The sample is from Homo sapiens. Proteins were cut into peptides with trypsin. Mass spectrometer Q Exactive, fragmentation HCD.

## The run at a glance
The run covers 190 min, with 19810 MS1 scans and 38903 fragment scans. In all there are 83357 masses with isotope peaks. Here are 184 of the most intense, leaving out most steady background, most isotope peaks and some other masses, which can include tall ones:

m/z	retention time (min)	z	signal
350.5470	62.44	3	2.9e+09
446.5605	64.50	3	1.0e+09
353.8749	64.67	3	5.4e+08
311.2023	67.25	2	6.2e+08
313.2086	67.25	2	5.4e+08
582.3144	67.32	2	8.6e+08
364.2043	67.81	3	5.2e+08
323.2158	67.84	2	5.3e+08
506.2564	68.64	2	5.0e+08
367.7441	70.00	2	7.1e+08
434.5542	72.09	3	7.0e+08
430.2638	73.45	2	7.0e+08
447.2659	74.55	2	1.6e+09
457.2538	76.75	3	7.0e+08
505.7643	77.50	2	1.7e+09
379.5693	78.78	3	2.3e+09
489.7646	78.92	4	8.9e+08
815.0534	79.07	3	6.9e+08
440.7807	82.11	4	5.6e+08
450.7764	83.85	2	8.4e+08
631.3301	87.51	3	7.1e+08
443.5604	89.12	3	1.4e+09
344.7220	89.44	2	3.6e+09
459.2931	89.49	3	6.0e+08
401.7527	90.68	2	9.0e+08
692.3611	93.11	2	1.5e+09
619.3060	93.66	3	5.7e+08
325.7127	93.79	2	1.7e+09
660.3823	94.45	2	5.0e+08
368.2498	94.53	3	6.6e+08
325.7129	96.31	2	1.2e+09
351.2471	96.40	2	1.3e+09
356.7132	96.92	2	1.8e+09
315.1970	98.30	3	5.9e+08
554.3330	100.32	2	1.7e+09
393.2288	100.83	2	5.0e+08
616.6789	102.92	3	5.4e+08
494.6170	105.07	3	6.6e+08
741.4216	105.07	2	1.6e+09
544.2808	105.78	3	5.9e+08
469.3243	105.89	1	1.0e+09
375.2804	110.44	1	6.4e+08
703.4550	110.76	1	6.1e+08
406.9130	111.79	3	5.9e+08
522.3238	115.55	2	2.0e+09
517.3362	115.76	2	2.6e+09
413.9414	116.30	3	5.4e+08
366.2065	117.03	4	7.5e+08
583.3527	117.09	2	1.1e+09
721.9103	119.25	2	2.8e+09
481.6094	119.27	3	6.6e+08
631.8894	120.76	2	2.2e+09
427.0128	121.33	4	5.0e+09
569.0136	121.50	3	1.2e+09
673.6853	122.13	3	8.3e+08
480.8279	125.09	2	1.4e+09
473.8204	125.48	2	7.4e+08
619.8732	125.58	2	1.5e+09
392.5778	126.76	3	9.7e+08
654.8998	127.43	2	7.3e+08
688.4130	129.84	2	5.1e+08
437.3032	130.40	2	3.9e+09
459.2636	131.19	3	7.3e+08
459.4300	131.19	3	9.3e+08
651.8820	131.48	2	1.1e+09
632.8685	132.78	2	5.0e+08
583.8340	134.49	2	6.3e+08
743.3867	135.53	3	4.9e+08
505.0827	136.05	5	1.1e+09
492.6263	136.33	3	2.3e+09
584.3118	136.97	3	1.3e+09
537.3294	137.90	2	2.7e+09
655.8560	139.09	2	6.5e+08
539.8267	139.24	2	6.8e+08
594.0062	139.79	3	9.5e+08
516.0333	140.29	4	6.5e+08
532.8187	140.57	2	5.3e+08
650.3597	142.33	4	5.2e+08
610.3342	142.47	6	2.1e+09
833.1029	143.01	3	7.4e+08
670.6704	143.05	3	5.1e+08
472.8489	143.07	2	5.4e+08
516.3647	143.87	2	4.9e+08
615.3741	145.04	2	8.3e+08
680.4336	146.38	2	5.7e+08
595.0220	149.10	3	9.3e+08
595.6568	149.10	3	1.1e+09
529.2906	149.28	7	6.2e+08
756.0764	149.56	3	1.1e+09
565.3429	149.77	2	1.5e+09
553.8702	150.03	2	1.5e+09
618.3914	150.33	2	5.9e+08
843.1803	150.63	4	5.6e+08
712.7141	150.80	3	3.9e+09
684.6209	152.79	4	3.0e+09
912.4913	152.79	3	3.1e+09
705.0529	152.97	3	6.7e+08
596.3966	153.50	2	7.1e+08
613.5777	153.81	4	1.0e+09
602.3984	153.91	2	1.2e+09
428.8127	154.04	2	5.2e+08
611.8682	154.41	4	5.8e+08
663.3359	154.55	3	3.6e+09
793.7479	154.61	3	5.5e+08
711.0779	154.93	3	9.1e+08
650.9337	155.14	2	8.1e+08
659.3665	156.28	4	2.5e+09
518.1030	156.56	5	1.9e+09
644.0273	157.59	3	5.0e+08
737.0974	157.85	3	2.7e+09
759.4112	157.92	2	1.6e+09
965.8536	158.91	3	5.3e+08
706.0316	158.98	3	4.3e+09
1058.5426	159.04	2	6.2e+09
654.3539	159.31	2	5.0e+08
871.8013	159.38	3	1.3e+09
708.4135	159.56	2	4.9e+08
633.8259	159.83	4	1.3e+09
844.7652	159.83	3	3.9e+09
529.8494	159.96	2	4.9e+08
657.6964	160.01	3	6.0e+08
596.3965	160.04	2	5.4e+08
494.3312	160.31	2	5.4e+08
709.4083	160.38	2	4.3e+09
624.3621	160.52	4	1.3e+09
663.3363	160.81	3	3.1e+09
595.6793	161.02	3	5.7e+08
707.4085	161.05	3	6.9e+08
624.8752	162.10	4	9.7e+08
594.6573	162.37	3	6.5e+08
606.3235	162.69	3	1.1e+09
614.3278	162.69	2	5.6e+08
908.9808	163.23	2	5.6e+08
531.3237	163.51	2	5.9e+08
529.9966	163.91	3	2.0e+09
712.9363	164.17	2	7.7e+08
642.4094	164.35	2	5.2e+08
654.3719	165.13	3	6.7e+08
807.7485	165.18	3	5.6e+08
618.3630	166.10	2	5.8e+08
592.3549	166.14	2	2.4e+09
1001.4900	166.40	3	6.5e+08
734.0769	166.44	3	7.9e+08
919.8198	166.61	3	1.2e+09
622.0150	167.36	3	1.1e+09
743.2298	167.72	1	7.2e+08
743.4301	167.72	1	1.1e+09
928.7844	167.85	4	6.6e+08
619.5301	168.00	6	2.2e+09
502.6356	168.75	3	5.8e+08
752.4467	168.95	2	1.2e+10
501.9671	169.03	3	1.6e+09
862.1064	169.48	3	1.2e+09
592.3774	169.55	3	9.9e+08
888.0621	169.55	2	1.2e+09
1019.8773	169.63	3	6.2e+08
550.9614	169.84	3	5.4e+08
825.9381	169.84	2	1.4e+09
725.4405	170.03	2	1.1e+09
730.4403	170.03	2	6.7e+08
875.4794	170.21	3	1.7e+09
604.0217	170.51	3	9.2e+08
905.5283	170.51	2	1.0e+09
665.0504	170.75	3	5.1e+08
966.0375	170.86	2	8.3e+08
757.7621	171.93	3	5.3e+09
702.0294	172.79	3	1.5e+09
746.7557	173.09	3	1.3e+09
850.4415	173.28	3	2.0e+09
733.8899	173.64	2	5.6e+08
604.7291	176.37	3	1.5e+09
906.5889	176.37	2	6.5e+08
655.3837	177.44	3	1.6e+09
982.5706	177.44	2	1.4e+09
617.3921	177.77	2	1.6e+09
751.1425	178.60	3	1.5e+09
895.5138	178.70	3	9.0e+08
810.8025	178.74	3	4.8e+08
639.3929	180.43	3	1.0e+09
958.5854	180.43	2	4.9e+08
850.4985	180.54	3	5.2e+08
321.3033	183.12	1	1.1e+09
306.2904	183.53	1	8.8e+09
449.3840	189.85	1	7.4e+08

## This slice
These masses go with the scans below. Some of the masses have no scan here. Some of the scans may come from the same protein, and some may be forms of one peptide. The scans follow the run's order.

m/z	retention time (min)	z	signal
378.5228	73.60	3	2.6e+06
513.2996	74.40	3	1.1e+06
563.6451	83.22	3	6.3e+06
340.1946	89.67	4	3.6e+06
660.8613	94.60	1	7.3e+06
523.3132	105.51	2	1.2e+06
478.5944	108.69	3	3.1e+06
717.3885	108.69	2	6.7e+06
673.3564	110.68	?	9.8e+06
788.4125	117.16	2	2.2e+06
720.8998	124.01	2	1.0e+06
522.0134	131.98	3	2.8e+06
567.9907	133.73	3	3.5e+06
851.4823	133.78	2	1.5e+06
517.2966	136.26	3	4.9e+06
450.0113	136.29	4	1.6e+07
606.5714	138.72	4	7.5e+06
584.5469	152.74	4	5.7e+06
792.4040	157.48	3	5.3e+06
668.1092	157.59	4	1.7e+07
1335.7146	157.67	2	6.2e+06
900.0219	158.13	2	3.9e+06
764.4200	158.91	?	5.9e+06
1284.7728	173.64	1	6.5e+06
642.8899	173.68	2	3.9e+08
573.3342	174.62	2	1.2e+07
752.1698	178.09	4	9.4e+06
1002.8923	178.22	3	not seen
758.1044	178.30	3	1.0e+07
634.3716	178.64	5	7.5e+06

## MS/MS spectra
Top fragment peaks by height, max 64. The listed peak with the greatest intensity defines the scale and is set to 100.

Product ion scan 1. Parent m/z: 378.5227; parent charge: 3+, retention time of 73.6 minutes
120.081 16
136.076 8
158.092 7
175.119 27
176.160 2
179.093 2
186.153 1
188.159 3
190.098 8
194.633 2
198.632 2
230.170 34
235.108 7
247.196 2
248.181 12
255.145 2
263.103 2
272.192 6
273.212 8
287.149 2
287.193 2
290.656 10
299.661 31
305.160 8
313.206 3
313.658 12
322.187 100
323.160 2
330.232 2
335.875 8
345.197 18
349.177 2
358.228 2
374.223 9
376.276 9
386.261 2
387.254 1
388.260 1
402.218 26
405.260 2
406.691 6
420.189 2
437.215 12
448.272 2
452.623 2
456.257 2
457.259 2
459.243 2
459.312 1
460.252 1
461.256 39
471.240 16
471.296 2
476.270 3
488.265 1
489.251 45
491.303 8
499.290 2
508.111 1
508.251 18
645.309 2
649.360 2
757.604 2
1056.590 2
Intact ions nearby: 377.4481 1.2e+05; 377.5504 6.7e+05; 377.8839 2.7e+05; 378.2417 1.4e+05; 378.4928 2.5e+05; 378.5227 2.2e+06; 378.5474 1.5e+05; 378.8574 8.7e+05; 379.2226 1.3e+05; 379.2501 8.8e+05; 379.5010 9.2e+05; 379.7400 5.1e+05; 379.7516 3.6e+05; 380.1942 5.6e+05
Best match: [TMT6plex]-DGSHADFR
P(correct): 99%
Next best: n/a
From: RNA-binding protein 6 (RBM6, P78332)
Fragment annotation: 175.119 (y1) | 322.187 (y2) | 437.215 (y3) | 508.251 (y4) | 645.309 (y5) | 323.160 (y5++) | 345.197 (b1) | 402.218 (b2) | 489.251 (b3) | 313.658 (b4++) | 349.177 (b5++) | 406.691 (b6++) | 158.092 (y1-NH3) | 305.160 (y2-NH3) | 420.189 (y3-NH3) | 471.240 (b3-H2O) | 374.223 (a2) | 461.256 (a3) | 235.108 (int DF-CO) | 263.103 (int DF) | 120.081 (Imm-F) | 230.170 (whole tag)

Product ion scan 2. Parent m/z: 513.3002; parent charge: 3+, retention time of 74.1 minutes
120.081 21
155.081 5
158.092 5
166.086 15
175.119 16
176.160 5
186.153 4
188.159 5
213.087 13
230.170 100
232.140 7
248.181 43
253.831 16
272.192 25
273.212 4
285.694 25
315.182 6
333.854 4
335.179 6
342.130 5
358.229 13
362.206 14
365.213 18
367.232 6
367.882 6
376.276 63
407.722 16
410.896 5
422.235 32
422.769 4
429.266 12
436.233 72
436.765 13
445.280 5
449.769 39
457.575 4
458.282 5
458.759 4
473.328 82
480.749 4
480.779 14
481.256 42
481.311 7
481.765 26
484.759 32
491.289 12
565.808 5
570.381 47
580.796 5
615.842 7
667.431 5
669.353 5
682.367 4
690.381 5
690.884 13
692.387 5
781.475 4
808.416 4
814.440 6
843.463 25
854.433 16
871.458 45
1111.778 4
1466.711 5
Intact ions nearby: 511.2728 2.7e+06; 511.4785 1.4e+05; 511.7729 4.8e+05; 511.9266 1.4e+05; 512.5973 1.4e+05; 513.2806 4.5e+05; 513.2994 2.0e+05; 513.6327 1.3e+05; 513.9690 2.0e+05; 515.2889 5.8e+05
Best match: [TMT6plex]-RNEGAGGPPPK[TMT6plex]
P(correct): 99%
Next best: n/a
From: MICAL-like protein 2 (MICALL2, Q8IY33)
Fragment annotation: 376.276 (y1) | 473.328 (y2) | 570.381 (y3) | 285.694 (y3++) | 667.431 (y4) | 781.475 (y6) | 315.182 (b3++) | 814.440 (b6) | 407.722 (b6++) | 871.458 (b7) | 436.233 (b7++) | 484.759 (b8++) | 669.353 (b4-NH3) | 335.179 (b4-NH3++) | 854.433 (b7-NH3) | 843.463 (a7) | 230.170 (whole tag)

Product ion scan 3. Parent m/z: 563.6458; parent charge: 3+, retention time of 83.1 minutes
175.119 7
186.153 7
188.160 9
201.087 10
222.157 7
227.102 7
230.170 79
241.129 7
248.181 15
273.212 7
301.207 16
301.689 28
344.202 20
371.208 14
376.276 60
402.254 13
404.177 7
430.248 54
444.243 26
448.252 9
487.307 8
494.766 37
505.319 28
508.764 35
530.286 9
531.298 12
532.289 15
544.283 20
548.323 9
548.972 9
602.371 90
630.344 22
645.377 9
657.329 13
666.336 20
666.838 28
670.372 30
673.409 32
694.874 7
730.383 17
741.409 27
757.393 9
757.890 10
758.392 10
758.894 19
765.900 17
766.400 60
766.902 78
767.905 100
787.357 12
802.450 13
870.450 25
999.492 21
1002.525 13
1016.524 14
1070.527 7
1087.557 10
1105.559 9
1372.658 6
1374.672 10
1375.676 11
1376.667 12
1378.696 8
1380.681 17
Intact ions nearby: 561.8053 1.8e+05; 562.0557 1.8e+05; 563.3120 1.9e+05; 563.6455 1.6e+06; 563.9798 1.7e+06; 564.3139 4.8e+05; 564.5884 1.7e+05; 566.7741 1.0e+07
Best match: [TMT6plex]-AETRAEEAPEK[TMT6plex]
P(correct): 99%
Next best: n/a
From: Serine/threonine-protein phosphatase 1 regulatory subunit 10 (PPP1R10, Q96QC0)
Fragment annotation: 376.276 (y1) | 505.319 (y2) | 602.371 (y3) | 301.689 (y3++) | 673.409 (y4) | 802.450 (y5) | 1002.525 (y7) | 630.344 (y9++) | 301.207 (b1) | 430.248 (b2) | 531.298 (b3) | 344.202 (b4++) | 444.243 (b6++) | 1016.524 (b7) | 508.764 (b7++) | 1087.557 (b8) | 544.283 (b8++) | 657.329 (b10++) | 487.307 (y2-H2O) | 670.372 (b4-NH3) | 741.409 (b5-NH3) | 371.208 (b5-NH3++) | 870.450 (b6-NH3) | 999.492 (b7-NH3) | 1070.527 (b8-NH3) | 273.212 (a1) | 402.254 (a2) | 201.087 (int AE) | 227.102 (int PE) | 230.170 (whole tag)

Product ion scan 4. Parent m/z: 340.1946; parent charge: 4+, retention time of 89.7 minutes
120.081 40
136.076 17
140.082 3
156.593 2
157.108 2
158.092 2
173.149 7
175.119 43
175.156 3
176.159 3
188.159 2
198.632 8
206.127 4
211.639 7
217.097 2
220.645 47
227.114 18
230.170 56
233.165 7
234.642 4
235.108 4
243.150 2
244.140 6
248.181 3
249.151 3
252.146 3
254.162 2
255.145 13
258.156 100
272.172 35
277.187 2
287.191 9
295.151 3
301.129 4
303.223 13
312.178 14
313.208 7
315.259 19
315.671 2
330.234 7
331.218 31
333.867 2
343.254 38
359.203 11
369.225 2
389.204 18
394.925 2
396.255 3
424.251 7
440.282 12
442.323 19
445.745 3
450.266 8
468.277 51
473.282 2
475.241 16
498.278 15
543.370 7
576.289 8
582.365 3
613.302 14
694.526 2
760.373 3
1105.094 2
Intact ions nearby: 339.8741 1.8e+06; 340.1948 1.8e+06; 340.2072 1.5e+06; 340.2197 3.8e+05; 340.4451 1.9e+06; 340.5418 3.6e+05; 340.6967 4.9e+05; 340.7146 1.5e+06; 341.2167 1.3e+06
Best match: [TMT6plex]-THLFDSRPR
P(correct): 99%
Next best: n/a
From: Peroxidasin homolog (PXDN, Q92626)
Fragment annotation: 175.119 (y1) | 272.172 (y2) | 258.156 (y4++) | 315.671 (y5++) | 389.204 (y6++) | 445.745 (y7++) | 331.218 (b1) | 468.277 (b2) | 234.642 (b2++) | 157.108 (y1-H2O) | 158.092 (y1-NH3) | 254.162 (y2-H2O) | 255.145 (y2-NH3) | 206.127 (y3-NH3++) | 498.278 (y4-NH3) | 249.151 (y4-H2O++) | 613.302 (y5-NH3) | 760.373 (y6-NH3) | 450.266 (b2-H2O) | 303.223 (a1) | 440.282 (a2) | 244.140 (int SR) | 120.081 (Imm-F) | 230.170 (whole tag)

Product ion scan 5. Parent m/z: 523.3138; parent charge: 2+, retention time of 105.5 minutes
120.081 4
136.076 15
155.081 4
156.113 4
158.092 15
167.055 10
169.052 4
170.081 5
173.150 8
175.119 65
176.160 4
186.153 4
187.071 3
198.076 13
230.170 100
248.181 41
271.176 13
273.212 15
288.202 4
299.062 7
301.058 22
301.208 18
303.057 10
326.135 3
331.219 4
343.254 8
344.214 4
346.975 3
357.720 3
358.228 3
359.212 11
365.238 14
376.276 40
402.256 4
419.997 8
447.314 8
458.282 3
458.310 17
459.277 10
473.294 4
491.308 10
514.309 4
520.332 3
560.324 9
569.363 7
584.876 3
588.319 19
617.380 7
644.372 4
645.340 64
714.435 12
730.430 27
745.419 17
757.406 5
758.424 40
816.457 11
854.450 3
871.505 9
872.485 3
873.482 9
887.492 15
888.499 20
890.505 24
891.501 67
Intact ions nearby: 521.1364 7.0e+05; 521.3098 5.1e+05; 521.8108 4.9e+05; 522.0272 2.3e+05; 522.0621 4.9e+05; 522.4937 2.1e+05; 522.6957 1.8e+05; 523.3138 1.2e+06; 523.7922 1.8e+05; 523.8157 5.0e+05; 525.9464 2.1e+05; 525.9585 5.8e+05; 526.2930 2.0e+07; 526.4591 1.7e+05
Best match: [TMT6plex]-ATGEGLIR
P(correct): 99%
Next best: n/a
From: Calsyntenin-3 (CLSTN3, Q9BQT9)
Fragment annotation: 175.119 (y1) | 288.202 (y2) | 458.310 (y4) | 644.372 (y6) | 745.419 (y7) | 301.208 (b1) | 402.256 (b2) | 459.277 (b3) | 588.319 (b4) | 645.340 (b5) | 758.424 (b6) | 871.505 (b7) | 158.092 (y1-NH3) | 271.176 (y2-NH3) | 273.212 (a1) | 560.324 (a4) | 730.430 (a6) | 514.309 (precursor-H2O++) | 230.170 (whole tag)

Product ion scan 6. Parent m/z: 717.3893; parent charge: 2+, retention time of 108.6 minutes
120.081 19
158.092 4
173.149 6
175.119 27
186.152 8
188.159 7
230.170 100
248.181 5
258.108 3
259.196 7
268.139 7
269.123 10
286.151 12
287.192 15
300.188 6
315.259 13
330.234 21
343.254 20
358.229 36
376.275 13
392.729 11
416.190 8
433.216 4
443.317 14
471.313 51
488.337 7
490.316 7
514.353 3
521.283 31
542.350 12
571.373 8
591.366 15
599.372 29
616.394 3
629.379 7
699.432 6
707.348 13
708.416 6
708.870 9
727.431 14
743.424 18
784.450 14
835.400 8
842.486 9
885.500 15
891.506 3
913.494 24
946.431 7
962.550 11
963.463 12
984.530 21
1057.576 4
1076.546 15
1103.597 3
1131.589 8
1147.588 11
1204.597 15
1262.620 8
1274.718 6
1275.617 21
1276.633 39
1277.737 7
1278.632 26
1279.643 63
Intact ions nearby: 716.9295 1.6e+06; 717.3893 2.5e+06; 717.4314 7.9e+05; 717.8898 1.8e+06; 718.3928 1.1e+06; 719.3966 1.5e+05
Best match: [TMT6plex]-GALQQGEAFQR
P(correct): 99%
Next best: n/a
From: Pre-B-cell leukemia transcription factor-interacting protein 1 (PBXIP1, Q96AQ6)
Fragment annotation: 175.119 (y1) | 521.283 (y4) | 707.348 (y6) | 835.400 (y7) | 963.463 (y8) | 1076.546 (y9) | 1147.588 (y10) | 287.192 (b1) | 358.229 (b2) | 471.313 (b3) | 599.372 (b4) | 727.431 (b5) | 784.450 (b6) | 913.494 (b7) | 984.530 (b8) | 158.092 (y1-NH3) | 286.151 (y2-NH3) | 433.216 (y3-NH3) | 946.431 (y8-NH3) | 259.196 (a1) | 330.234 (a2) | 443.317 (a3) | 571.373 (a4) | 699.432 (a5) | 885.500 (a7) | 708.870 (precursor-NH3++) | 258.108 (int GEA) | 120.081 (Imm-F) | 230.170 (whole tag)
Likely co-fragmented peptide: [TMT6plex]-LQASNVTNK[TMT6plex], charge 2, m/z 716.93; its peaks: 376.275 (y1) | 490.316 (y2) | 542.350 (b3) | 591.366 (y3) | 629.379 (b4) | 743.424 (b5) | 891.506 (y6) | 962.550 (y7)

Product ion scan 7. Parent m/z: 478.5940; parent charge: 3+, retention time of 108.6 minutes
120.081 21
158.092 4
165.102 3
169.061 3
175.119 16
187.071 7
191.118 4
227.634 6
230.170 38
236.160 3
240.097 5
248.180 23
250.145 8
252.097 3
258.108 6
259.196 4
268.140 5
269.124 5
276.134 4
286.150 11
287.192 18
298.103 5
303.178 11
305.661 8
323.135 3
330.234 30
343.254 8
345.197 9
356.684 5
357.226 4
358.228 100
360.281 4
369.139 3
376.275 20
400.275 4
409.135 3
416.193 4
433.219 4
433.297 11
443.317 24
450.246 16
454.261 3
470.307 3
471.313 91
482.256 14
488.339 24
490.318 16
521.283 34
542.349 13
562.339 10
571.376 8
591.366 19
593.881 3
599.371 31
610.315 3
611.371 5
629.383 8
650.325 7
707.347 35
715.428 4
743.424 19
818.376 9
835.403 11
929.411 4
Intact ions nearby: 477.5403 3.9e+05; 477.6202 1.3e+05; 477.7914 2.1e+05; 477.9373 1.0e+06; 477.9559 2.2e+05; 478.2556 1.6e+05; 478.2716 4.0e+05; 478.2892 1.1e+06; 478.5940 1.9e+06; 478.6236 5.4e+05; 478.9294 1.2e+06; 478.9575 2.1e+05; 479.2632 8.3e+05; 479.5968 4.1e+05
The same neutral mass as scan 6, at another charge and at about the same time. Recurring here: that scan's b1, b2, b3, b4, y1, y4, y6 and y7.
Best match: [TMT6plex]-GALQQGEAFQR
P(correct): 99%
Next best: n/a
From: Pre-B-cell leukemia transcription factor-interacting protein 1 (PBXIP1, Q96AQ6)
Fragment annotation: 175.119 (y1) | 303.178 (y2) | 450.246 (y3) | 521.283 (y4) | 650.325 (y5) | 707.347 (y6) | 835.403 (y7) | 287.192 (b1) | 358.228 (b2) | 471.313 (b3) | 599.371 (b4) | 158.092 (y1-NH3) | 286.150 (y2-NH3) | 433.219 (y3-NH3) | 818.376 (y7-NH3) | 259.196 (a1) | 330.234 (a2) | 443.317 (a3) | 571.376 (a4) | 169.061 (int GE-H2O) | 187.071 (int GE) | 240.097 (int GEA-H2O) | 258.108 (int GEA) | 276.134 (int FQ) | 120.081 (Imm-F) | 230.170 (whole tag)

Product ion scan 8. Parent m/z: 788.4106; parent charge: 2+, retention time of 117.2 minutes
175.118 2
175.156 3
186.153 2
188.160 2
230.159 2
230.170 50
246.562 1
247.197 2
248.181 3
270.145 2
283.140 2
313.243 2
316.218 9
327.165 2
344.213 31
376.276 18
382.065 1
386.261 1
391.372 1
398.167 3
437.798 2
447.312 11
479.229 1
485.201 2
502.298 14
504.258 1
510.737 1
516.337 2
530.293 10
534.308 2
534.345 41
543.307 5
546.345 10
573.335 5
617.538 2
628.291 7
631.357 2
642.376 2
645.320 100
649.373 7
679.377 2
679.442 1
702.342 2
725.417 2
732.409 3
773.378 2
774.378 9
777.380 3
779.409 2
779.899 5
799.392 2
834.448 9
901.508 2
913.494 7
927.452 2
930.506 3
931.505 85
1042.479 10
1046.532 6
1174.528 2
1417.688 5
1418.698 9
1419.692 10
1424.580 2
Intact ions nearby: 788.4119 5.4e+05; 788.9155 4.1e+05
Best match: [TMT6plex]-NWDPGQDSAK[TMT6plex]
P(correct): 99%
Next best: n/a
From: Cell surface hyaluronidase CEMIP2 (CEMIP2, Q9UHN6)
Fragment annotation: 376.276 (y1) | 447.312 (y2) | 534.345 (y3) | 649.373 (y4) | 834.448 (y6) | 931.505 (y7) | 1046.532 (y8) | 344.213 (b1) | 530.293 (b2) | 645.320 (b3) | 799.392 (b5) | 927.452 (b6) | 1042.479 (b7) | 516.337 (y3-H2O) | 631.357 (y4-H2O) | 913.494 (y7-H2O) | 628.291 (b3-NH3) | 316.218 (a1) | 502.298 (a2) | 779.409 (precursor-H2O++) | 779.899 (precursor-NH3++) | 283.140 (int PGQ) | 398.167 (int DPGQ) | 485.201 (int PGQDS) | 230.170 (whole tag)

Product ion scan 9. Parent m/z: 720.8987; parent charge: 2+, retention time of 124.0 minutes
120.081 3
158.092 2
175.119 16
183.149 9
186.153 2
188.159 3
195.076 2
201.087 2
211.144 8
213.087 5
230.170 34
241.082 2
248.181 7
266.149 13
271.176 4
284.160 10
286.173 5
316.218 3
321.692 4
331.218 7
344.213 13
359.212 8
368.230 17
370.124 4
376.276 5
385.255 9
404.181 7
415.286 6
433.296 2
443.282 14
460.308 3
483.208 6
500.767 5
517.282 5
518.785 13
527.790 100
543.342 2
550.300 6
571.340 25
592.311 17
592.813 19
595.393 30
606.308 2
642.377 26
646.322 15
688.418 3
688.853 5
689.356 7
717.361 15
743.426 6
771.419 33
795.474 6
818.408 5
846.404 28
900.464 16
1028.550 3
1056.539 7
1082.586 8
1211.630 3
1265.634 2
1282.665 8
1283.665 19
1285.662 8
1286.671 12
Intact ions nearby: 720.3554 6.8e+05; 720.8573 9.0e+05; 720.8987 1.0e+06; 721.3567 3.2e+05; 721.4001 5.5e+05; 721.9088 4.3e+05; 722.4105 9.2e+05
Best match: [TMT6plex]-EGTEAEPLPLR
P(correct): 99%
Next best: n/a
From: Mitogen-activated protein kinase kinase kinase 6 (MAP3K6, O95382)
Fragment annotation: 175.119 (y1) | 385.255 (y3) | 595.393 (y5) | 795.474 (y7) | 1082.586 (y10) | 359.212 (b1) | 517.282 (b3) | 646.322 (b4) | 717.361 (b5) | 846.404 (b6) | 1056.539 (b8) | 158.092 (y1-NH3) | 271.176 (y2-NH3) | 368.230 (y3-NH3) | 331.218 (a1) | 818.408 (a6) | 1028.550 (a8) | 230.170 (whole tag)

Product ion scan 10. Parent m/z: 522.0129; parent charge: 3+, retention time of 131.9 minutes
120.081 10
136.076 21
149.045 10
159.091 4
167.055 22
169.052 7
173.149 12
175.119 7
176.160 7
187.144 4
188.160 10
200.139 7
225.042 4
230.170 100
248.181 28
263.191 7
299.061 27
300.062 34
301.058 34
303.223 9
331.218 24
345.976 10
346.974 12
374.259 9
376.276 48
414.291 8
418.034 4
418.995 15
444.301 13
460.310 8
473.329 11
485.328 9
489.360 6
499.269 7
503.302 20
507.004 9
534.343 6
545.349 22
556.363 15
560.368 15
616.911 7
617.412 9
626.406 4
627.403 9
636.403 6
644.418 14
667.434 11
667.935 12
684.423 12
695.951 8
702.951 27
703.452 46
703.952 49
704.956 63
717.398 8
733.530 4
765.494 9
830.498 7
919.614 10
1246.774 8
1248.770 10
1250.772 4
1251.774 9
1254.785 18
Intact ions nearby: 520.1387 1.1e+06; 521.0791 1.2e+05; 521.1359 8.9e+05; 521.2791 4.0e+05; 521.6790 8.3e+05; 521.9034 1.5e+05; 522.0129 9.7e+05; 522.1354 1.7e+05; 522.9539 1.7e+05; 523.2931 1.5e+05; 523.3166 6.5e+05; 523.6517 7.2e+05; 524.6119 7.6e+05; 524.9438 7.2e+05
Best match: [TMT6plex]-TLTVWK[TMT6plex]K[TMT6plex] with an M+1 precursor
P(correct): 99%
Next best: n/a
From: Interferon-induced, double-stranded RNA-activated protein kinase (EIF2AK2, P19525)
Fragment annotation: 376.276 (y1) | 733.530 (y2) | 919.614 (y3) | 460.310 (y3++) | 560.368 (y5++) | 616.911 (y6++) | 331.218 (b1) | 444.301 (b2) | 545.349 (b3) | 644.418 (b4) | 830.498 (b5) | 626.406 (b4-H2O) | 303.223 (a1) | 159.091 (Imm-W) | 230.170 (whole tag) | 617.412 (y6++ isotope)

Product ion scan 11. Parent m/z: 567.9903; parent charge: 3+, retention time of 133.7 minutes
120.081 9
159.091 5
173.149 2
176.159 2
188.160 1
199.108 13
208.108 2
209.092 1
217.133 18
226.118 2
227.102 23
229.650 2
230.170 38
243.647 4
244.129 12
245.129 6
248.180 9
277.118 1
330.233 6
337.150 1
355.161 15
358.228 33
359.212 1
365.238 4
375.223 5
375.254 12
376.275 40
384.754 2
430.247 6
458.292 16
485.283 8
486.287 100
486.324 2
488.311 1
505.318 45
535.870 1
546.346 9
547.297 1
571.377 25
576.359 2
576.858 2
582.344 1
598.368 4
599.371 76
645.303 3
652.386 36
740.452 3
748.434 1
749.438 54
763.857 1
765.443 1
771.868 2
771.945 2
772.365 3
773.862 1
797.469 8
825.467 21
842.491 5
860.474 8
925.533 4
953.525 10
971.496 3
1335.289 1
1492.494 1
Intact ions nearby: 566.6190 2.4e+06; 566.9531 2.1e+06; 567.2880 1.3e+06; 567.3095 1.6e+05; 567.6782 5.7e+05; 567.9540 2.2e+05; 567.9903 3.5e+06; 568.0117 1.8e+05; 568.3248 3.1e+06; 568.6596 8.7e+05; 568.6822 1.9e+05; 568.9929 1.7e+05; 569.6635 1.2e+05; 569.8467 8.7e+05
Best match: [TMT6plex]-QQLPEQPFEK[TMT6plex]
P(correct): 99%
Next best: n/a
From: 28S rRNA (cytosine(4447)-C(5))-methyltransferase (NOP2, P46087)
Fragment annotation: 376.275 (y1) | 505.318 (y2) | 652.386 (y3) | 749.438 (y4) | 375.223 (y4++) | 358.228 (b1) | 486.287 (b2) | 599.371 (b3) | 825.467 (b5) | 953.525 (b6) | 860.474 (y5-NH3) | 430.247 (y5-H2O++) | 582.344 (b3-NH3) | 330.233 (a1) | 458.292 (a2) | 571.377 (a3) | 797.469 (a5) | 925.533 (a6) | 199.108 (int PE-CO) | 209.092 (int PE-H2O) | 217.133 (int PF-CO) | 226.118 (int QP) | 227.102 (int PE) | 245.129 (int PF) | 277.118 (int FE) | 337.150 (int PEQ-H2O) | 355.161 (int PEQ) | 120.081 (Imm-F) | 230.170 (whole tag)

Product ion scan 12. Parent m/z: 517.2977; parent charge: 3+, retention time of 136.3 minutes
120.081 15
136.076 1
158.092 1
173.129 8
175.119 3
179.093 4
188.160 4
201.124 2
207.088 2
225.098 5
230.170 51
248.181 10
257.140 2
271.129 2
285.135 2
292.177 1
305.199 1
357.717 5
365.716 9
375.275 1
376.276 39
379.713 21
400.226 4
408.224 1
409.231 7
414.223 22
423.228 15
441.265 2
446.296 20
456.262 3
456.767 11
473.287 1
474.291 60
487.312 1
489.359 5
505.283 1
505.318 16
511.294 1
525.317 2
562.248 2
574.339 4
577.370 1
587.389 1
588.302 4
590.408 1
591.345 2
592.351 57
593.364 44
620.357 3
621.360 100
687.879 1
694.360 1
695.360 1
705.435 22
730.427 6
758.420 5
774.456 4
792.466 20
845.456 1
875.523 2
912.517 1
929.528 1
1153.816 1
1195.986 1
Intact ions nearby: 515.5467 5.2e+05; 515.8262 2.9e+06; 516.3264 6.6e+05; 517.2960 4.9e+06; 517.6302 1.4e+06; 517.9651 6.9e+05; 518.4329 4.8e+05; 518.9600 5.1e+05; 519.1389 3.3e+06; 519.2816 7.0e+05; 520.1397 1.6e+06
Best match: [TMT6plex]-PFFHSLSEK[TMT6plex]
P(correct): 99%
Next best: n/a
From: Thioredoxin (TXN, P10599)
Fragment annotation: 376.276 (y1) | 505.318 (y2) | 592.351 (y3) | 705.435 (y4) | 792.466 (y5) | 929.528 (y6) | 474.291 (b2) | 621.360 (b3) | 758.420 (b4) | 379.713 (b4++) | 845.456 (b5) | 423.228 (b5++) | 487.312 (y2-H2O) | 574.339 (y3-H2O) | 774.456 (y5-H2O) | 456.262 (y6-H2O++) | 414.223 (b5-H2O++) | 446.296 (a2) | 593.364 (a3) | 730.427 (a4) | 511.294 (precursor-H2O+++) | 173.129 (int SL-CO) | 201.124 (int SL) | 207.088 (int HS-H2O) | 225.098 (int HS) | 257.140 (int FH-CO) | 285.135 (int FH) | 120.081 (Imm-F) | 230.170 (whole tag)

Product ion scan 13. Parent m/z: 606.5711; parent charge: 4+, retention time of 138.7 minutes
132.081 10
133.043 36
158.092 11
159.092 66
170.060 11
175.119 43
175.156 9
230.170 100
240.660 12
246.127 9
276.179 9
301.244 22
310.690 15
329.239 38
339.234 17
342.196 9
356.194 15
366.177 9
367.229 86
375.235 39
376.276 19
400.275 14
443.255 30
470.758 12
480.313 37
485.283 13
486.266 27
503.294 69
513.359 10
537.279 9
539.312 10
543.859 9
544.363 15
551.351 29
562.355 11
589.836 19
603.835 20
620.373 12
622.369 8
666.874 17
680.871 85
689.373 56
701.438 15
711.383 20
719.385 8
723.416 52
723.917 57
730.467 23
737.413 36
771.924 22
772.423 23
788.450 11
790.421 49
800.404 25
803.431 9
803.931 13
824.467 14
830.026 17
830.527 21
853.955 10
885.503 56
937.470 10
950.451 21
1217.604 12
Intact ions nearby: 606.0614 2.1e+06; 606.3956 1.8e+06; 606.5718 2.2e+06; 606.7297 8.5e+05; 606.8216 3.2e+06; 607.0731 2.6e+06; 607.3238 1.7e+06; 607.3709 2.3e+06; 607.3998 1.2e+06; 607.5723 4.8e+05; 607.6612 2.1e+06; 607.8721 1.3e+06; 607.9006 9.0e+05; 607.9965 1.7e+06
Best match: [TMT6plex]-HLAC[Carbamidomethyl]LPREPGLC[Carbamidomethyl]TWQSLR
P(correct): 99%
Next best: n/a
From: Metalloproteinase inhibitor 1 (TIMP1, P01033)
Fragment annotation: 175.119 (y1) | 375.235 (y3) | 503.294 (y4) | 689.373 (y5) | 790.421 (y6) | 950.451 (y7) | 1217.604 (y10) | 800.404 (y13++) | 367.229 (b1) | 480.313 (b2) | 240.660 (b2++) | 551.351 (b3) | 276.179 (b3++) | 711.383 (b4) | 356.194 (b4++) | 824.467 (b5) | 539.312 (b7++) | 603.835 (b8++) | 680.871 (b10++) | 737.413 (b11++) | 158.092 (y1-NH3) | 485.283 (y4-H2O) | 486.266 (y4-NH3) | 339.234 (a1) | 537.279 (int PREPG) | 133.043 (Imm-C(cam)) | 159.092 (Imm-W) | 230.170 (whole tag)

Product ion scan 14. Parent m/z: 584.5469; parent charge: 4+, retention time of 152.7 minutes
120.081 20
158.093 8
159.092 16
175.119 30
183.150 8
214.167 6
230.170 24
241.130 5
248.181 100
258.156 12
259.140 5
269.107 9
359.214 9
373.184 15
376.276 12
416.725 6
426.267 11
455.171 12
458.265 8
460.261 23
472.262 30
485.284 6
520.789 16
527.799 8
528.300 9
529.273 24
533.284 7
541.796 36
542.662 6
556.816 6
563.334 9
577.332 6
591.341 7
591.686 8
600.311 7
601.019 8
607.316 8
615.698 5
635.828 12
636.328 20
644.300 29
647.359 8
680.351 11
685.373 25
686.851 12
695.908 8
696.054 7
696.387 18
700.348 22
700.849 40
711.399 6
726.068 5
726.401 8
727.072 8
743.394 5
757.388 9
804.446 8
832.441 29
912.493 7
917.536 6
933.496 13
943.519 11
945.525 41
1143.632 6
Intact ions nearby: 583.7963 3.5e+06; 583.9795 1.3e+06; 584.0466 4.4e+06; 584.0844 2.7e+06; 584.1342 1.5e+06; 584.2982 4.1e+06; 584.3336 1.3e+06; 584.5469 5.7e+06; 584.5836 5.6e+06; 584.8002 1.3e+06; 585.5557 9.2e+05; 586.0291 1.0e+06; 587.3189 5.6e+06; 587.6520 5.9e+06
Best match: [TMT6plex]-ETPQFLHMGEIIDGVDM[Oxidation]R with an M+2 precursor
P(correct): 90%
Next best: n/a
From: Cell surface hyaluronidase CEMIP2 (CEMIP2, Q9UHN6)
Fragment annotation: 175.119 (y1) | 359.214 (b1) | 460.261 (b2) | 685.373 (b4) | 832.441 (b5) | 945.525 (b6) | 541.796 (b7++) | 607.316 (b8++) | 635.828 (b9++) | 700.348 (b10++) | 158.093 (y1-NH3) | 258.156 (y2-CH4SO) | 373.184 (y3-CH4SO) | 529.273 (y5-CH4SO) | 644.300 (y6-CH4SO) | 757.388 (y7-CH4SO) | 533.284 (b7-NH3++) | 804.446 (a5) | 917.536 (a6) | 455.171 (int HMGE) | 120.081 (Imm-F) | 230.170 (whole tag) | 636.328 (b9++ isotope) | 700.849 (b10++ isotope)

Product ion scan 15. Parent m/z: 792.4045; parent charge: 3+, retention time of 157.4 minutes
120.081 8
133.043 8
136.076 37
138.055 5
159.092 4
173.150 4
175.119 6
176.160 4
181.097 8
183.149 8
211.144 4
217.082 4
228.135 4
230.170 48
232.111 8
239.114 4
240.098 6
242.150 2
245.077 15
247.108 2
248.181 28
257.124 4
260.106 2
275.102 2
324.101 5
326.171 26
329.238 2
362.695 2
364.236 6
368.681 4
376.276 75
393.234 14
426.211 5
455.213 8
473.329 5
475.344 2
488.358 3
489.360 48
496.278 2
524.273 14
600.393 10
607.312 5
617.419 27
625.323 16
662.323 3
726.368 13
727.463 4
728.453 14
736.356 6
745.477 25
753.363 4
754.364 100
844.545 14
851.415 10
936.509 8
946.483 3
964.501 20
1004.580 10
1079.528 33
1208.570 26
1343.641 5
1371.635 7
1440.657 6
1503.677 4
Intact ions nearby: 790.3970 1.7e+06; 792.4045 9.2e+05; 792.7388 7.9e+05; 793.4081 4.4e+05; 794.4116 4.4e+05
Best match: [TMT6plex]-YMTEPIDEYC[Carbamidomethyl]VQQLK[TMT6plex]
P(correct): 99%
Next best: n/a
From: Heat shock protein HSP 90-beta (HSP90AB1, P08238) (or a close relative)
Fragment annotation: 376.276 (y1) | 489.360 (y2) | 617.419 (y3) | 745.477 (y4) | 844.545 (y5) | 1004.580 (y6) | 393.234 (b1) | 524.273 (b2) | 625.323 (b3) | 754.364 (b4) | 851.415 (b5) | 964.501 (b6) | 1079.528 (b7) | 1208.570 (b8) | 1371.635 (b9) | 600.393 (y3-NH3) | 727.463 (y4-H2O) | 728.453 (y4-NH3) | 607.312 (b3-H2O) | 736.356 (b4-H2O) | 946.483 (b6-H2O) | 496.278 (a2) | 726.368 (a4) | 936.509 (a6) | 1343.641 (a9) | 183.149 (int PI-CO) | 211.144 (int PI) | 217.082 (int DE-CO) | 228.135 (int VQ) | 232.111 (int C[Carbamidomethyl]V-CO) | 242.150 (int QL) | 245.077 (int DE) | 257.124 (int QQ) | 260.106 (int C[Carbamidomethyl]V) | 324.101 (int YC[Carbamidomethyl]) | 326.171 (int PID) | 455.213 (int EPID) | 133.043 (Imm-C(cam)) | 136.076 (Imm-Y) | 230.170 (whole tag)

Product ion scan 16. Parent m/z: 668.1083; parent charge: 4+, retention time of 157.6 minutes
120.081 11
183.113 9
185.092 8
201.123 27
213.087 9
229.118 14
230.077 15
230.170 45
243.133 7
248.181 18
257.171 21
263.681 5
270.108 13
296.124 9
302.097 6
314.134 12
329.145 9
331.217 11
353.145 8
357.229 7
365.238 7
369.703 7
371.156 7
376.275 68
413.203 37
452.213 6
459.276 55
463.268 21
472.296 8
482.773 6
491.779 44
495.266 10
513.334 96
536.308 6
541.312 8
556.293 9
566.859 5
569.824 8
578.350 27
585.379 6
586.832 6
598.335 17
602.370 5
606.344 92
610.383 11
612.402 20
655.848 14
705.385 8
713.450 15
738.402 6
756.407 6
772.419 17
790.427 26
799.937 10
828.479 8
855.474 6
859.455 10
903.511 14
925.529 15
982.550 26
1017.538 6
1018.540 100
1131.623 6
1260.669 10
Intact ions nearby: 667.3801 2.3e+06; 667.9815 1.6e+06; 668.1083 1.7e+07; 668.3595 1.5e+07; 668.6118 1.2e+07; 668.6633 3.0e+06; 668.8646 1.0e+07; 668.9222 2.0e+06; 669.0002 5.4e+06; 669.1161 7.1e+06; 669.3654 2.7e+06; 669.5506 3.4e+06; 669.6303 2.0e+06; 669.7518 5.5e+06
Best match: [TMT6plex]-TQFPSLDIEVDGGVGPDTVHK[TMT6plex]
P(correct): 99%
Next best: n/a
From: Ribulose-phosphate 3-epimerase (RPE, Q96AT9)
Fragment annotation: 376.275 (y1) | 513.334 (y2) | 257.171 (y2++) | 612.402 (y3) | 713.450 (y4) | 357.229 (y4++) | 828.479 (y5) | 925.529 (y6) | 463.268 (y6++) | 982.550 (y7) | 491.779 (y7++) | 541.312 (y8++) | 569.824 (y9++) | 598.335 (y10++) | 655.848 (y11++) | 705.385 (y12++) | 331.217 (b1) | 459.276 (b2) | 606.344 (b3) | 790.427 (b5) | 903.511 (b6) | 1018.540 (b7) | 1131.623 (b8) | 1260.669 (b9) | 482.773 (y7-H2O++) | 772.419 (b5-H2O) | 578.350 (a3) | 183.113 (int SL-H2O) | 185.092 (int PS) | 201.123 (int SL) | 213.087 (int PD) | 229.118 (int LD) | 230.077 (int DGG) | 243.133 (int IE) | 270.108 (int GPD) | 296.124 (int PDT-H2O) | 314.134 (int PDT) | 329.145 (int VDGG) | 371.156 (int GPDT) | 413.203 (int PSLD) | 120.081 (Imm-F) | 230.170 (whole tag)

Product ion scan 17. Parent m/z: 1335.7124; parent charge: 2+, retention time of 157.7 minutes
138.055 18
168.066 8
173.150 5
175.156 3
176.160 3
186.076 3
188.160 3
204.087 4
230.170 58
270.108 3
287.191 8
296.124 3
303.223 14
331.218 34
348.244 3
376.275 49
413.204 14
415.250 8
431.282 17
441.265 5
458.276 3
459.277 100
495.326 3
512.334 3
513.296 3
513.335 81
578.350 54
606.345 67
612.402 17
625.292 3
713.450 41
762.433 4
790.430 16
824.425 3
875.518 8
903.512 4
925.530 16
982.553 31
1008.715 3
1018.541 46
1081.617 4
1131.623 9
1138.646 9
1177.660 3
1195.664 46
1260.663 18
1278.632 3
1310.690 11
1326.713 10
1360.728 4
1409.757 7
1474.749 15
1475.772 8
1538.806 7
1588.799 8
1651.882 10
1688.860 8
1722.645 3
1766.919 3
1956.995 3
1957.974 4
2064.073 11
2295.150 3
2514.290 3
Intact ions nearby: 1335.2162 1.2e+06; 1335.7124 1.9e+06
Best match: [TMT6plex]-TQFPSLDIEVDGGVGPDTVHK[TMT6plex] with an M+1 precursor
P(correct): 99%
Next best: n/a
From: Ribulose-phosphate 3-epimerase (RPE, Q96AT9)
Fragment annotation: 376.275 (y1) | 513.335 (y2) | 612.402 (y3) | 713.450 (y4) | 925.530 (y6) | 982.553 (y7) | 1081.617 (y8) | 1138.646 (y9) | 1195.664 (y10) | 1310.690 (y11) | 1409.757 (y12) | 1538.806 (y13) | 1651.882 (y14) | 1766.919 (y15) | 2064.073 (y18) | 331.218 (b1) | 459.277 (b2) | 606.345 (b3) | 790.430 (b5) | 903.512 (b6) | 1018.541 (b7) | 1131.623 (b8) | 1260.663 (b9) | 1474.749 (b11) | 1588.799 (b13) | 495.326 (y2-H2O) | 1177.660 (y10-H2O) | 441.265 (b2-H2O) | 303.223 (a1) | 431.282 (a2) | 578.350 (a3) | 762.433 (a5) | 875.518 (a6) | 270.108 (int GPD) | 413.204 (int PSLD) | 230.170 (whole tag)

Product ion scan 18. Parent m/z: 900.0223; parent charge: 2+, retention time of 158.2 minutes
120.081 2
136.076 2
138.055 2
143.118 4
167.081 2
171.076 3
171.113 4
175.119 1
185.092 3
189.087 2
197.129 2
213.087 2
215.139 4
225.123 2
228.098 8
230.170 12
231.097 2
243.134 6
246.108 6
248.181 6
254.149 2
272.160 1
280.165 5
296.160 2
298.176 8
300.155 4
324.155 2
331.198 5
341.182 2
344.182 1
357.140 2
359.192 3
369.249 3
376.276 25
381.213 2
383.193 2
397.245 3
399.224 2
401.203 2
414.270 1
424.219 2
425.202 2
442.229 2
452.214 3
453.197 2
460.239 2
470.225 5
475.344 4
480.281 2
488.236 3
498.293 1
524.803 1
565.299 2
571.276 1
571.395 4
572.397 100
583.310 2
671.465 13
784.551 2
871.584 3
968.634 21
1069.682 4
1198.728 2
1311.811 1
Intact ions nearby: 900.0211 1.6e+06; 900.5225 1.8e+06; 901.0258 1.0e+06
Best match: STGLELETPSLVPVK[TMT6plex]
P(correct): 99%
Next best: n/a
From: Serine/threonine-protein phosphatase 1 regulatory subunit 10 (PPP1R10, Q96QC0)
Fragment annotation: 376.276 (y1) | 475.344 (y2) | 572.397 (y3) | 671.465 (y4) | 784.551 (y5) | 871.584 (y6) | 968.634 (y7) | 1069.682 (y8) | 1198.728 (y9) | 1311.811 (y10) | 189.087 (b2) | 246.108 (b3) | 359.192 (b4) | 488.236 (b5) | 171.076 (b2-H2O) | 228.098 (b3-H2O) | 341.182 (b4-H2O) | 470.225 (b5-H2O) | 583.310 (b6-H2O) | 331.198 (a4) | 460.239 (a5) | 143.118 (int GL-CO) | 167.081 (int PS-H2O) | 171.113 (int GL) | 185.092 (int PS) | 197.129 (int VP) | 213.087 (int ET-H2O) | 215.139 (int LE-CO) | 225.123 (int LE-H2O) | 231.097 (int ET) | 243.134 (int LE) | 254.149 (int TGL-H2O) | 272.160 (int TGL) | 280.165 (int PSL-H2O) | 298.176 (int PSL) | 300.155 (int GLE) | 344.182 (int LET) | 397.245 (int PSLV) | 399.224 (int TPSL) | 401.203 (int TGLE) | 230.170 (whole tag)

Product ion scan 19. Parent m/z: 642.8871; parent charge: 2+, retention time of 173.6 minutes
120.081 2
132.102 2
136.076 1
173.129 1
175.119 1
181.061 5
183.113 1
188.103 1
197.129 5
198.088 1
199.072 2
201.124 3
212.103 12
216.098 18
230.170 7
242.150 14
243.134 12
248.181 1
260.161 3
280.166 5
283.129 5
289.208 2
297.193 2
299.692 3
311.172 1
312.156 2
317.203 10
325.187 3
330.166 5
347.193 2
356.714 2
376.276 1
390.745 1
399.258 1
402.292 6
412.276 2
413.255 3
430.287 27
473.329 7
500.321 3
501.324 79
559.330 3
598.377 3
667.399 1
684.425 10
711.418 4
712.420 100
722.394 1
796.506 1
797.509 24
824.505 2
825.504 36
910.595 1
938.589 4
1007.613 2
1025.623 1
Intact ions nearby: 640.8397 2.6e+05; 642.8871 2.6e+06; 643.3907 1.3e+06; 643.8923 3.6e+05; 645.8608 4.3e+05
Best match: [TMT6plex]-SLAPNIISQL
P(correct): 99%
Next best: n/a
From: Peroxiredoxin-5, mitochondrial (PRDX5, P30044)
Fragment annotation: 132.102 (y1) | 260.161 (y2) | 347.193 (y3) | 317.203 (b1) | 430.287 (b2) | 501.324 (b3) | 598.377 (b4) | 712.420 (b5) | 825.504 (b6) | 938.589 (b7) | 1025.623 (b8) | 242.150 (y2-H2O) | 243.134 (y2-NH3) | 330.166 (y3-NH3) | 412.276 (b2-H2O) | 1007.613 (b8-H2O) | 289.208 (a1) | 402.292 (a2) | 473.329 (a3) | 684.425 (a5) | 797.509 (a6) | 910.595 (a7) | 173.129 (int IS-CO) | 183.113 (int IS-H2O) | 188.103 (int SQ-CO) | 198.088 (int SQ-H2O) | 201.124 (int IS) | 212.103 (int PN) | 216.098 (int SQ) | 325.187 (int PNI) | 230.170 (whole tag)

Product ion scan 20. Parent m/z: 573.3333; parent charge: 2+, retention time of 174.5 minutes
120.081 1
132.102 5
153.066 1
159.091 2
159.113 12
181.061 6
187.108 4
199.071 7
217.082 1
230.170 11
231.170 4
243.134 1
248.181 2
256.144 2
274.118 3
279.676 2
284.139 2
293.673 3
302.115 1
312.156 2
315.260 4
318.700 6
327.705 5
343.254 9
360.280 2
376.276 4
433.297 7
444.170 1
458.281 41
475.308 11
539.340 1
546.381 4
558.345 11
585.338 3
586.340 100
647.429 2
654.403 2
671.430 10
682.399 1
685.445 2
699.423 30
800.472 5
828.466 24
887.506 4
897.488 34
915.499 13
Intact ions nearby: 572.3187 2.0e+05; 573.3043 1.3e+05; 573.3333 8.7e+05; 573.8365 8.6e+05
Best match: [TMT6plex]-LDQIESVI
P(correct): 99%
Next best: n/a
From: Inter-alpha-trypsin inhibitor heavy chain H2 (ITIH2, P19823)
Fragment annotation: 132.102 (y1) | 231.170 (y2) | 343.254 (b1) | 458.281 (b2) | 586.340 (b3) | 699.423 (b4) | 828.466 (b5) | 915.499 (b6) | 682.399 (b4-NH3) | 897.488 (b6-H2O) | 315.260 (a1) | 558.345 (a3) | 671.430 (a4) | 800.472 (a5) | 887.506 (a6) | 159.113 (int SV-CO) | 187.108 (int SV) | 199.071 (int ES-H2O) | 217.082 (int ES) | 243.134 (int IE) | 230.170 (whole tag)

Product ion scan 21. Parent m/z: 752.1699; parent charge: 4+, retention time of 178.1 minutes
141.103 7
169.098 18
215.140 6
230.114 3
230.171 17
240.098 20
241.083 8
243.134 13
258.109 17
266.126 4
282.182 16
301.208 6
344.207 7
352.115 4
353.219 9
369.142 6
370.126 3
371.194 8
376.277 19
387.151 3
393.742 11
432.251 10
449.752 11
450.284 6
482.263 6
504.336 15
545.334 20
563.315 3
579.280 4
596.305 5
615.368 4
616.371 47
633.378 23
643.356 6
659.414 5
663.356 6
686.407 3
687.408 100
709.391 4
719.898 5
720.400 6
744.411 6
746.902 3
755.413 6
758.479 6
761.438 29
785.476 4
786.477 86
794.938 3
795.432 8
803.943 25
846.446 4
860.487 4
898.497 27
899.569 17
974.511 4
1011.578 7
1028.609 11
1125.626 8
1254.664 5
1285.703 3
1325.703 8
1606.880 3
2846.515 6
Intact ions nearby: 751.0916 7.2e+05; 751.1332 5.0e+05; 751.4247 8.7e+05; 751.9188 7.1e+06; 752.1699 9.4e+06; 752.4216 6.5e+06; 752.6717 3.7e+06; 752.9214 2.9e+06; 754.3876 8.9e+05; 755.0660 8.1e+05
Best match: [TMT6plex]-AMLAAVLEQELPALAENLHQEQK[TMT6plex] with an M+1 precursor
P(correct): 99%
Next best: n/a
From: Mitogen-activated protein kinase kinase kinase 6 (MAP3K6, O95382)
Fragment annotation: 376.277 (y1) | 504.336 (y2) | 633.378 (y3) | 761.438 (y4) | 898.497 (y5) | 449.752 (y5++) | 1011.578 (y6) | 1125.626 (y7) | 563.315 (y7++) | 1254.664 (y8) | 1325.703 (y9) | 663.356 (y9++) | 719.898 (y10++) | 755.413 (y11++) | 1606.880 (y12) | 803.943 (y12++) | 860.487 (y13++) | 301.208 (b1) | 432.251 (b2) | 545.334 (b3) | 616.371 (b4) | 687.408 (b5) | 786.477 (b6) | 899.569 (b7) | 1028.609 (b8) | 1285.703 (b10) | 615.368 (y3-H2O) | 744.411 (y4-NH3) | 746.902 (y11-NH3++) | 794.938 (y12-H2O++) | 795.432 (y12-NH3++) | 659.414 (a5) | 758.479 (a6) | 141.103 (int PA-CO) | 169.098 (int PA) | 215.140 (int LE-CO) | 230.114 (int EQ-CO) | 240.098 (int EQ-H2O) | 243.134 (int LE) | 258.109 (int EQ) | 266.126 (int HQ) | 282.182 (int LPA) | 353.219 (int PALA) | 369.142 (int EQE-H2O) | 371.194 (int LEQ) | 387.151 (int EQE) | 482.263 (int PALAE) | 596.305 (int PALAEN) | 230.171 (whole tag) | 720.400 (y10++ isotope)

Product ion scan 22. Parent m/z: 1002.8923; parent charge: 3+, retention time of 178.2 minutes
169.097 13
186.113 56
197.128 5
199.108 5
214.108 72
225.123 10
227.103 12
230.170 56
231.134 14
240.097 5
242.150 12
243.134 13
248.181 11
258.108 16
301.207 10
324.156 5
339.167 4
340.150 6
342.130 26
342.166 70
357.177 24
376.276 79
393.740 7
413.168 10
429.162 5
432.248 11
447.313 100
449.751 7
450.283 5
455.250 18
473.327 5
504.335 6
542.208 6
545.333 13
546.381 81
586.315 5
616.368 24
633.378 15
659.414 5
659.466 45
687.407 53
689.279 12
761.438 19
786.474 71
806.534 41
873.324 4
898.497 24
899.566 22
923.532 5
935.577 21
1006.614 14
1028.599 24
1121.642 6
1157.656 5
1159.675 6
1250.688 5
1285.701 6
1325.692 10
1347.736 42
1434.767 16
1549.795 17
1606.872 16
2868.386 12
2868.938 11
Best match: [TMT6plex]-AMLAAVLEQELPALAENLHQEQK[TMT6plex] with an M+2 precursor
P(correct): 99%
Next best: n/a
From: Mitogen-activated protein kinase kinase kinase 6 (MAP3K6, O95382)
Fragment annotation: 376.276 (y1) | 504.335 (y2) | 633.378 (y3) | 761.438 (y4) | 898.497 (y5) | 449.751 (y5++) | 1325.692 (y9) | 1606.872 (y12) | 301.207 (b1) | 432.248 (b2) | 545.333 (b3) | 616.368 (b4) | 687.407 (b5) | 786.474 (b6) | 899.566 (b7) | 1028.599 (b8) | 1285.701 (b10) | 659.414 (a5) | 242.150 (int AAV) | 339.167 (int ENL-H2O) | 357.177 (int ENL) | 230.170 (whole tag)

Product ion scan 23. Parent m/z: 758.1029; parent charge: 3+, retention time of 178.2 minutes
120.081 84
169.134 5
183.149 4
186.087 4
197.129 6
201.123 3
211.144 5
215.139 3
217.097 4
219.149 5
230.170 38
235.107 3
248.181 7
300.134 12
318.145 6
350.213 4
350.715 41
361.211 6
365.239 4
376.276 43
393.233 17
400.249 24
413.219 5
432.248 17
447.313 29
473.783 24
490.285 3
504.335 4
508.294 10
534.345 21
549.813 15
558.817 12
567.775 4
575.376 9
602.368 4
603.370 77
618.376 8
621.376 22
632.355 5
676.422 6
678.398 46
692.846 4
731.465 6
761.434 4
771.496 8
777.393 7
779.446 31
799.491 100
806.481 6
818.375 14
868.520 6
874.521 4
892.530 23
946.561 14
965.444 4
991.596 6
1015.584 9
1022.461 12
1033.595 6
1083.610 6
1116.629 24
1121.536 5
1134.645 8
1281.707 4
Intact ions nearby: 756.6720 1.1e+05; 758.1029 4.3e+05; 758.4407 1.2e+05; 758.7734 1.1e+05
Best match: [TMT6plex]-YPLPVFSTFVLTGSSAK[TMT6plex]
P(correct): 99%
Next best: n/a
From: DENN domain-containing protein 4C (DENND4C, Q5VZ89)
Fragment annotation: 376.276 (y1) | 447.313 (y2) | 534.345 (y3) | 621.376 (y4) | 678.398 (y5) | 779.446 (y6) | 892.530 (y7) | 991.596 (y8) | 393.233 (b1) | 490.285 (b2) | 603.370 (b3) | 799.491 (b5) | 946.561 (b6) | 1033.595 (b7) | 1134.645 (b8) | 1281.707 (b9) | 761.434 (y6-H2O) | 874.521 (y7-H2O) | 1015.584 (b7-H2O) | 1116.629 (b8-H2O) | 365.239 (a1) | 575.376 (a3) | 771.496 (a5) | 169.134 (int PV-CO) | 183.149 (int PL-CO) | 197.129 (int PV) | 211.144 (int PL) | 215.139 (int LT) | 217.097 (int FS-H2O) | 235.107 (int FS) | 120.081 (Imm-F) | 230.170 (whole tag)

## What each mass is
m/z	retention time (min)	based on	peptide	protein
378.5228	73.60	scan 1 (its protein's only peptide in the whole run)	[TMT6plex]-DGSHADFR	RBM6 (rests on one peptide)
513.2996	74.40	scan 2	[TMT6plex]-RNEGAGGPPPK[TMT6plex]	MICALL2
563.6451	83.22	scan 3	[TMT6plex]-AETRAEEAPEK[TMT6plex]	PPP1R10
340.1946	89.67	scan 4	[TMT6plex]-THLFDSRPR	PXDN
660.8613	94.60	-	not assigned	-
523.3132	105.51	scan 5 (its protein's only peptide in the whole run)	[TMT6plex]-ATGEGLIR	CLSTN3 (rests on one peptide)
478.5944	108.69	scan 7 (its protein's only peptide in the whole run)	[TMT6plex]-GALQQGEAFQR	PBXIP1 (rests on one peptide)
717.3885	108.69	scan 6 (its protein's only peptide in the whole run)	[TMT6plex]-GALQQGEAFQR	PBXIP1 (rests on one peptide)
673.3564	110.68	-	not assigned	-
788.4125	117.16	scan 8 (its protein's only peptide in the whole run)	[TMT6plex]-NWDPGQDSAK[TMT6plex]	CEMIP2 (rests on one peptide)
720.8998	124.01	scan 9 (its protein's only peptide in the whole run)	[TMT6plex]-EGTEAEPLPLR	MAP3K6 (rests on one peptide)
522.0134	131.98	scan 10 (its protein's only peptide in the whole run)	[TMT6plex]-TLTVWK[TMT6plex]K[TMT6plex] with an M+1 precursor	EIF2AK2 (rests on one peptide)
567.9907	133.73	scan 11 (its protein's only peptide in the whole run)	[TMT6plex]-QQLPEQPFEK[TMT6plex]	NOP2 (rests on one peptide)
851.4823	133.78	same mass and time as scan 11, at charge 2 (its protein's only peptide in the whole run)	[TMT6plex]-QQLPEQPFEK[TMT6plex]	NOP2 (rests on one peptide)
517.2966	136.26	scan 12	[TMT6plex]-PFFHSLSEK[TMT6plex]	TXN
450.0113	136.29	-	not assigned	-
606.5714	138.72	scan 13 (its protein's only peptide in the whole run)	[TMT6plex]-HLAC[Carbamidomethyl]LPREPGLC[Carbamidomethyl]TWQSLR	TIMP1 (rests on one peptide)
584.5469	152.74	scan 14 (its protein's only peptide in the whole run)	[TMT6plex]-ETPQFLHMGEIIDGVDM[Oxidation]R with an M+2 precursor	CEMIP2 (rests on one peptide)
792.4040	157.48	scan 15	[TMT6plex]-YMTEPIDEYC[Carbamidomethyl]VQQLK[TMT6plex]	HSP90AB1 (or a close relative)
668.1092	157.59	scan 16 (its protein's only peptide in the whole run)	[TMT6plex]-TQFPSLDIEVDGGVGPDTVHK[TMT6plex]	RPE (rests on one peptide)
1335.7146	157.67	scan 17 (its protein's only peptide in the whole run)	[TMT6plex]-TQFPSLDIEVDGGVGPDTVHK[TMT6plex] with an M+1 precursor	RPE (rests on one peptide)
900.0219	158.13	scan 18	STGLELETPSLVPVK[TMT6plex]	PPP1R10
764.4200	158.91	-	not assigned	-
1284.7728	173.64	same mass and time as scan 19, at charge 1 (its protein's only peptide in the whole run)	[TMT6plex]-SLAPNIISQL	PRDX5 (rests on one peptide)
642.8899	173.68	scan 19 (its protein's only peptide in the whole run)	[TMT6plex]-SLAPNIISQL	PRDX5 (rests on one peptide)
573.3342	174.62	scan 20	[TMT6plex]-LDQIESVI	ITIH2
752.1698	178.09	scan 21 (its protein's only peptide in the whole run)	[TMT6plex]-AMLAAVLEQELPALAENLHQEQK[TMT6plex] with an M+1 precursor	MAP3K6 (rests on one peptide)
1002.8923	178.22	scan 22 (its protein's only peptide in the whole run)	[TMT6plex]-AMLAAVLEQELPALAENLHQEQK[TMT6plex] with an M+2 precursor	MAP3K6 (rests on one peptide)
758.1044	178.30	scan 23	[TMT6plex]-YPLPVFSTFVLTGSSAK[TMT6plex]	DENND4C
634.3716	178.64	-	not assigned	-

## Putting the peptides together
- Scans 3 and 18: 2 peptides of Serine/threonine-protein phosphatase 1 regulatory subunit 10 (PPP1R10, Q96QC0). These scans cover residues 180-190 and 210-224 of its 940 residues.
- Scans 8 and 14: 2 peptides of Cell surface hyaluronidase CEMIP2 (CEMIP2, Q9UHN6). These scans cover residues 122-131 and 465-482 of its 1383 residues.
- Scans 9, 21 and 22: 2 peptides of Mitogen-activated protein kinase kinase kinase 6 (MAP3K6, O95382). These scans cover residues 63-73 and 1002-1024 of its 1288 residues.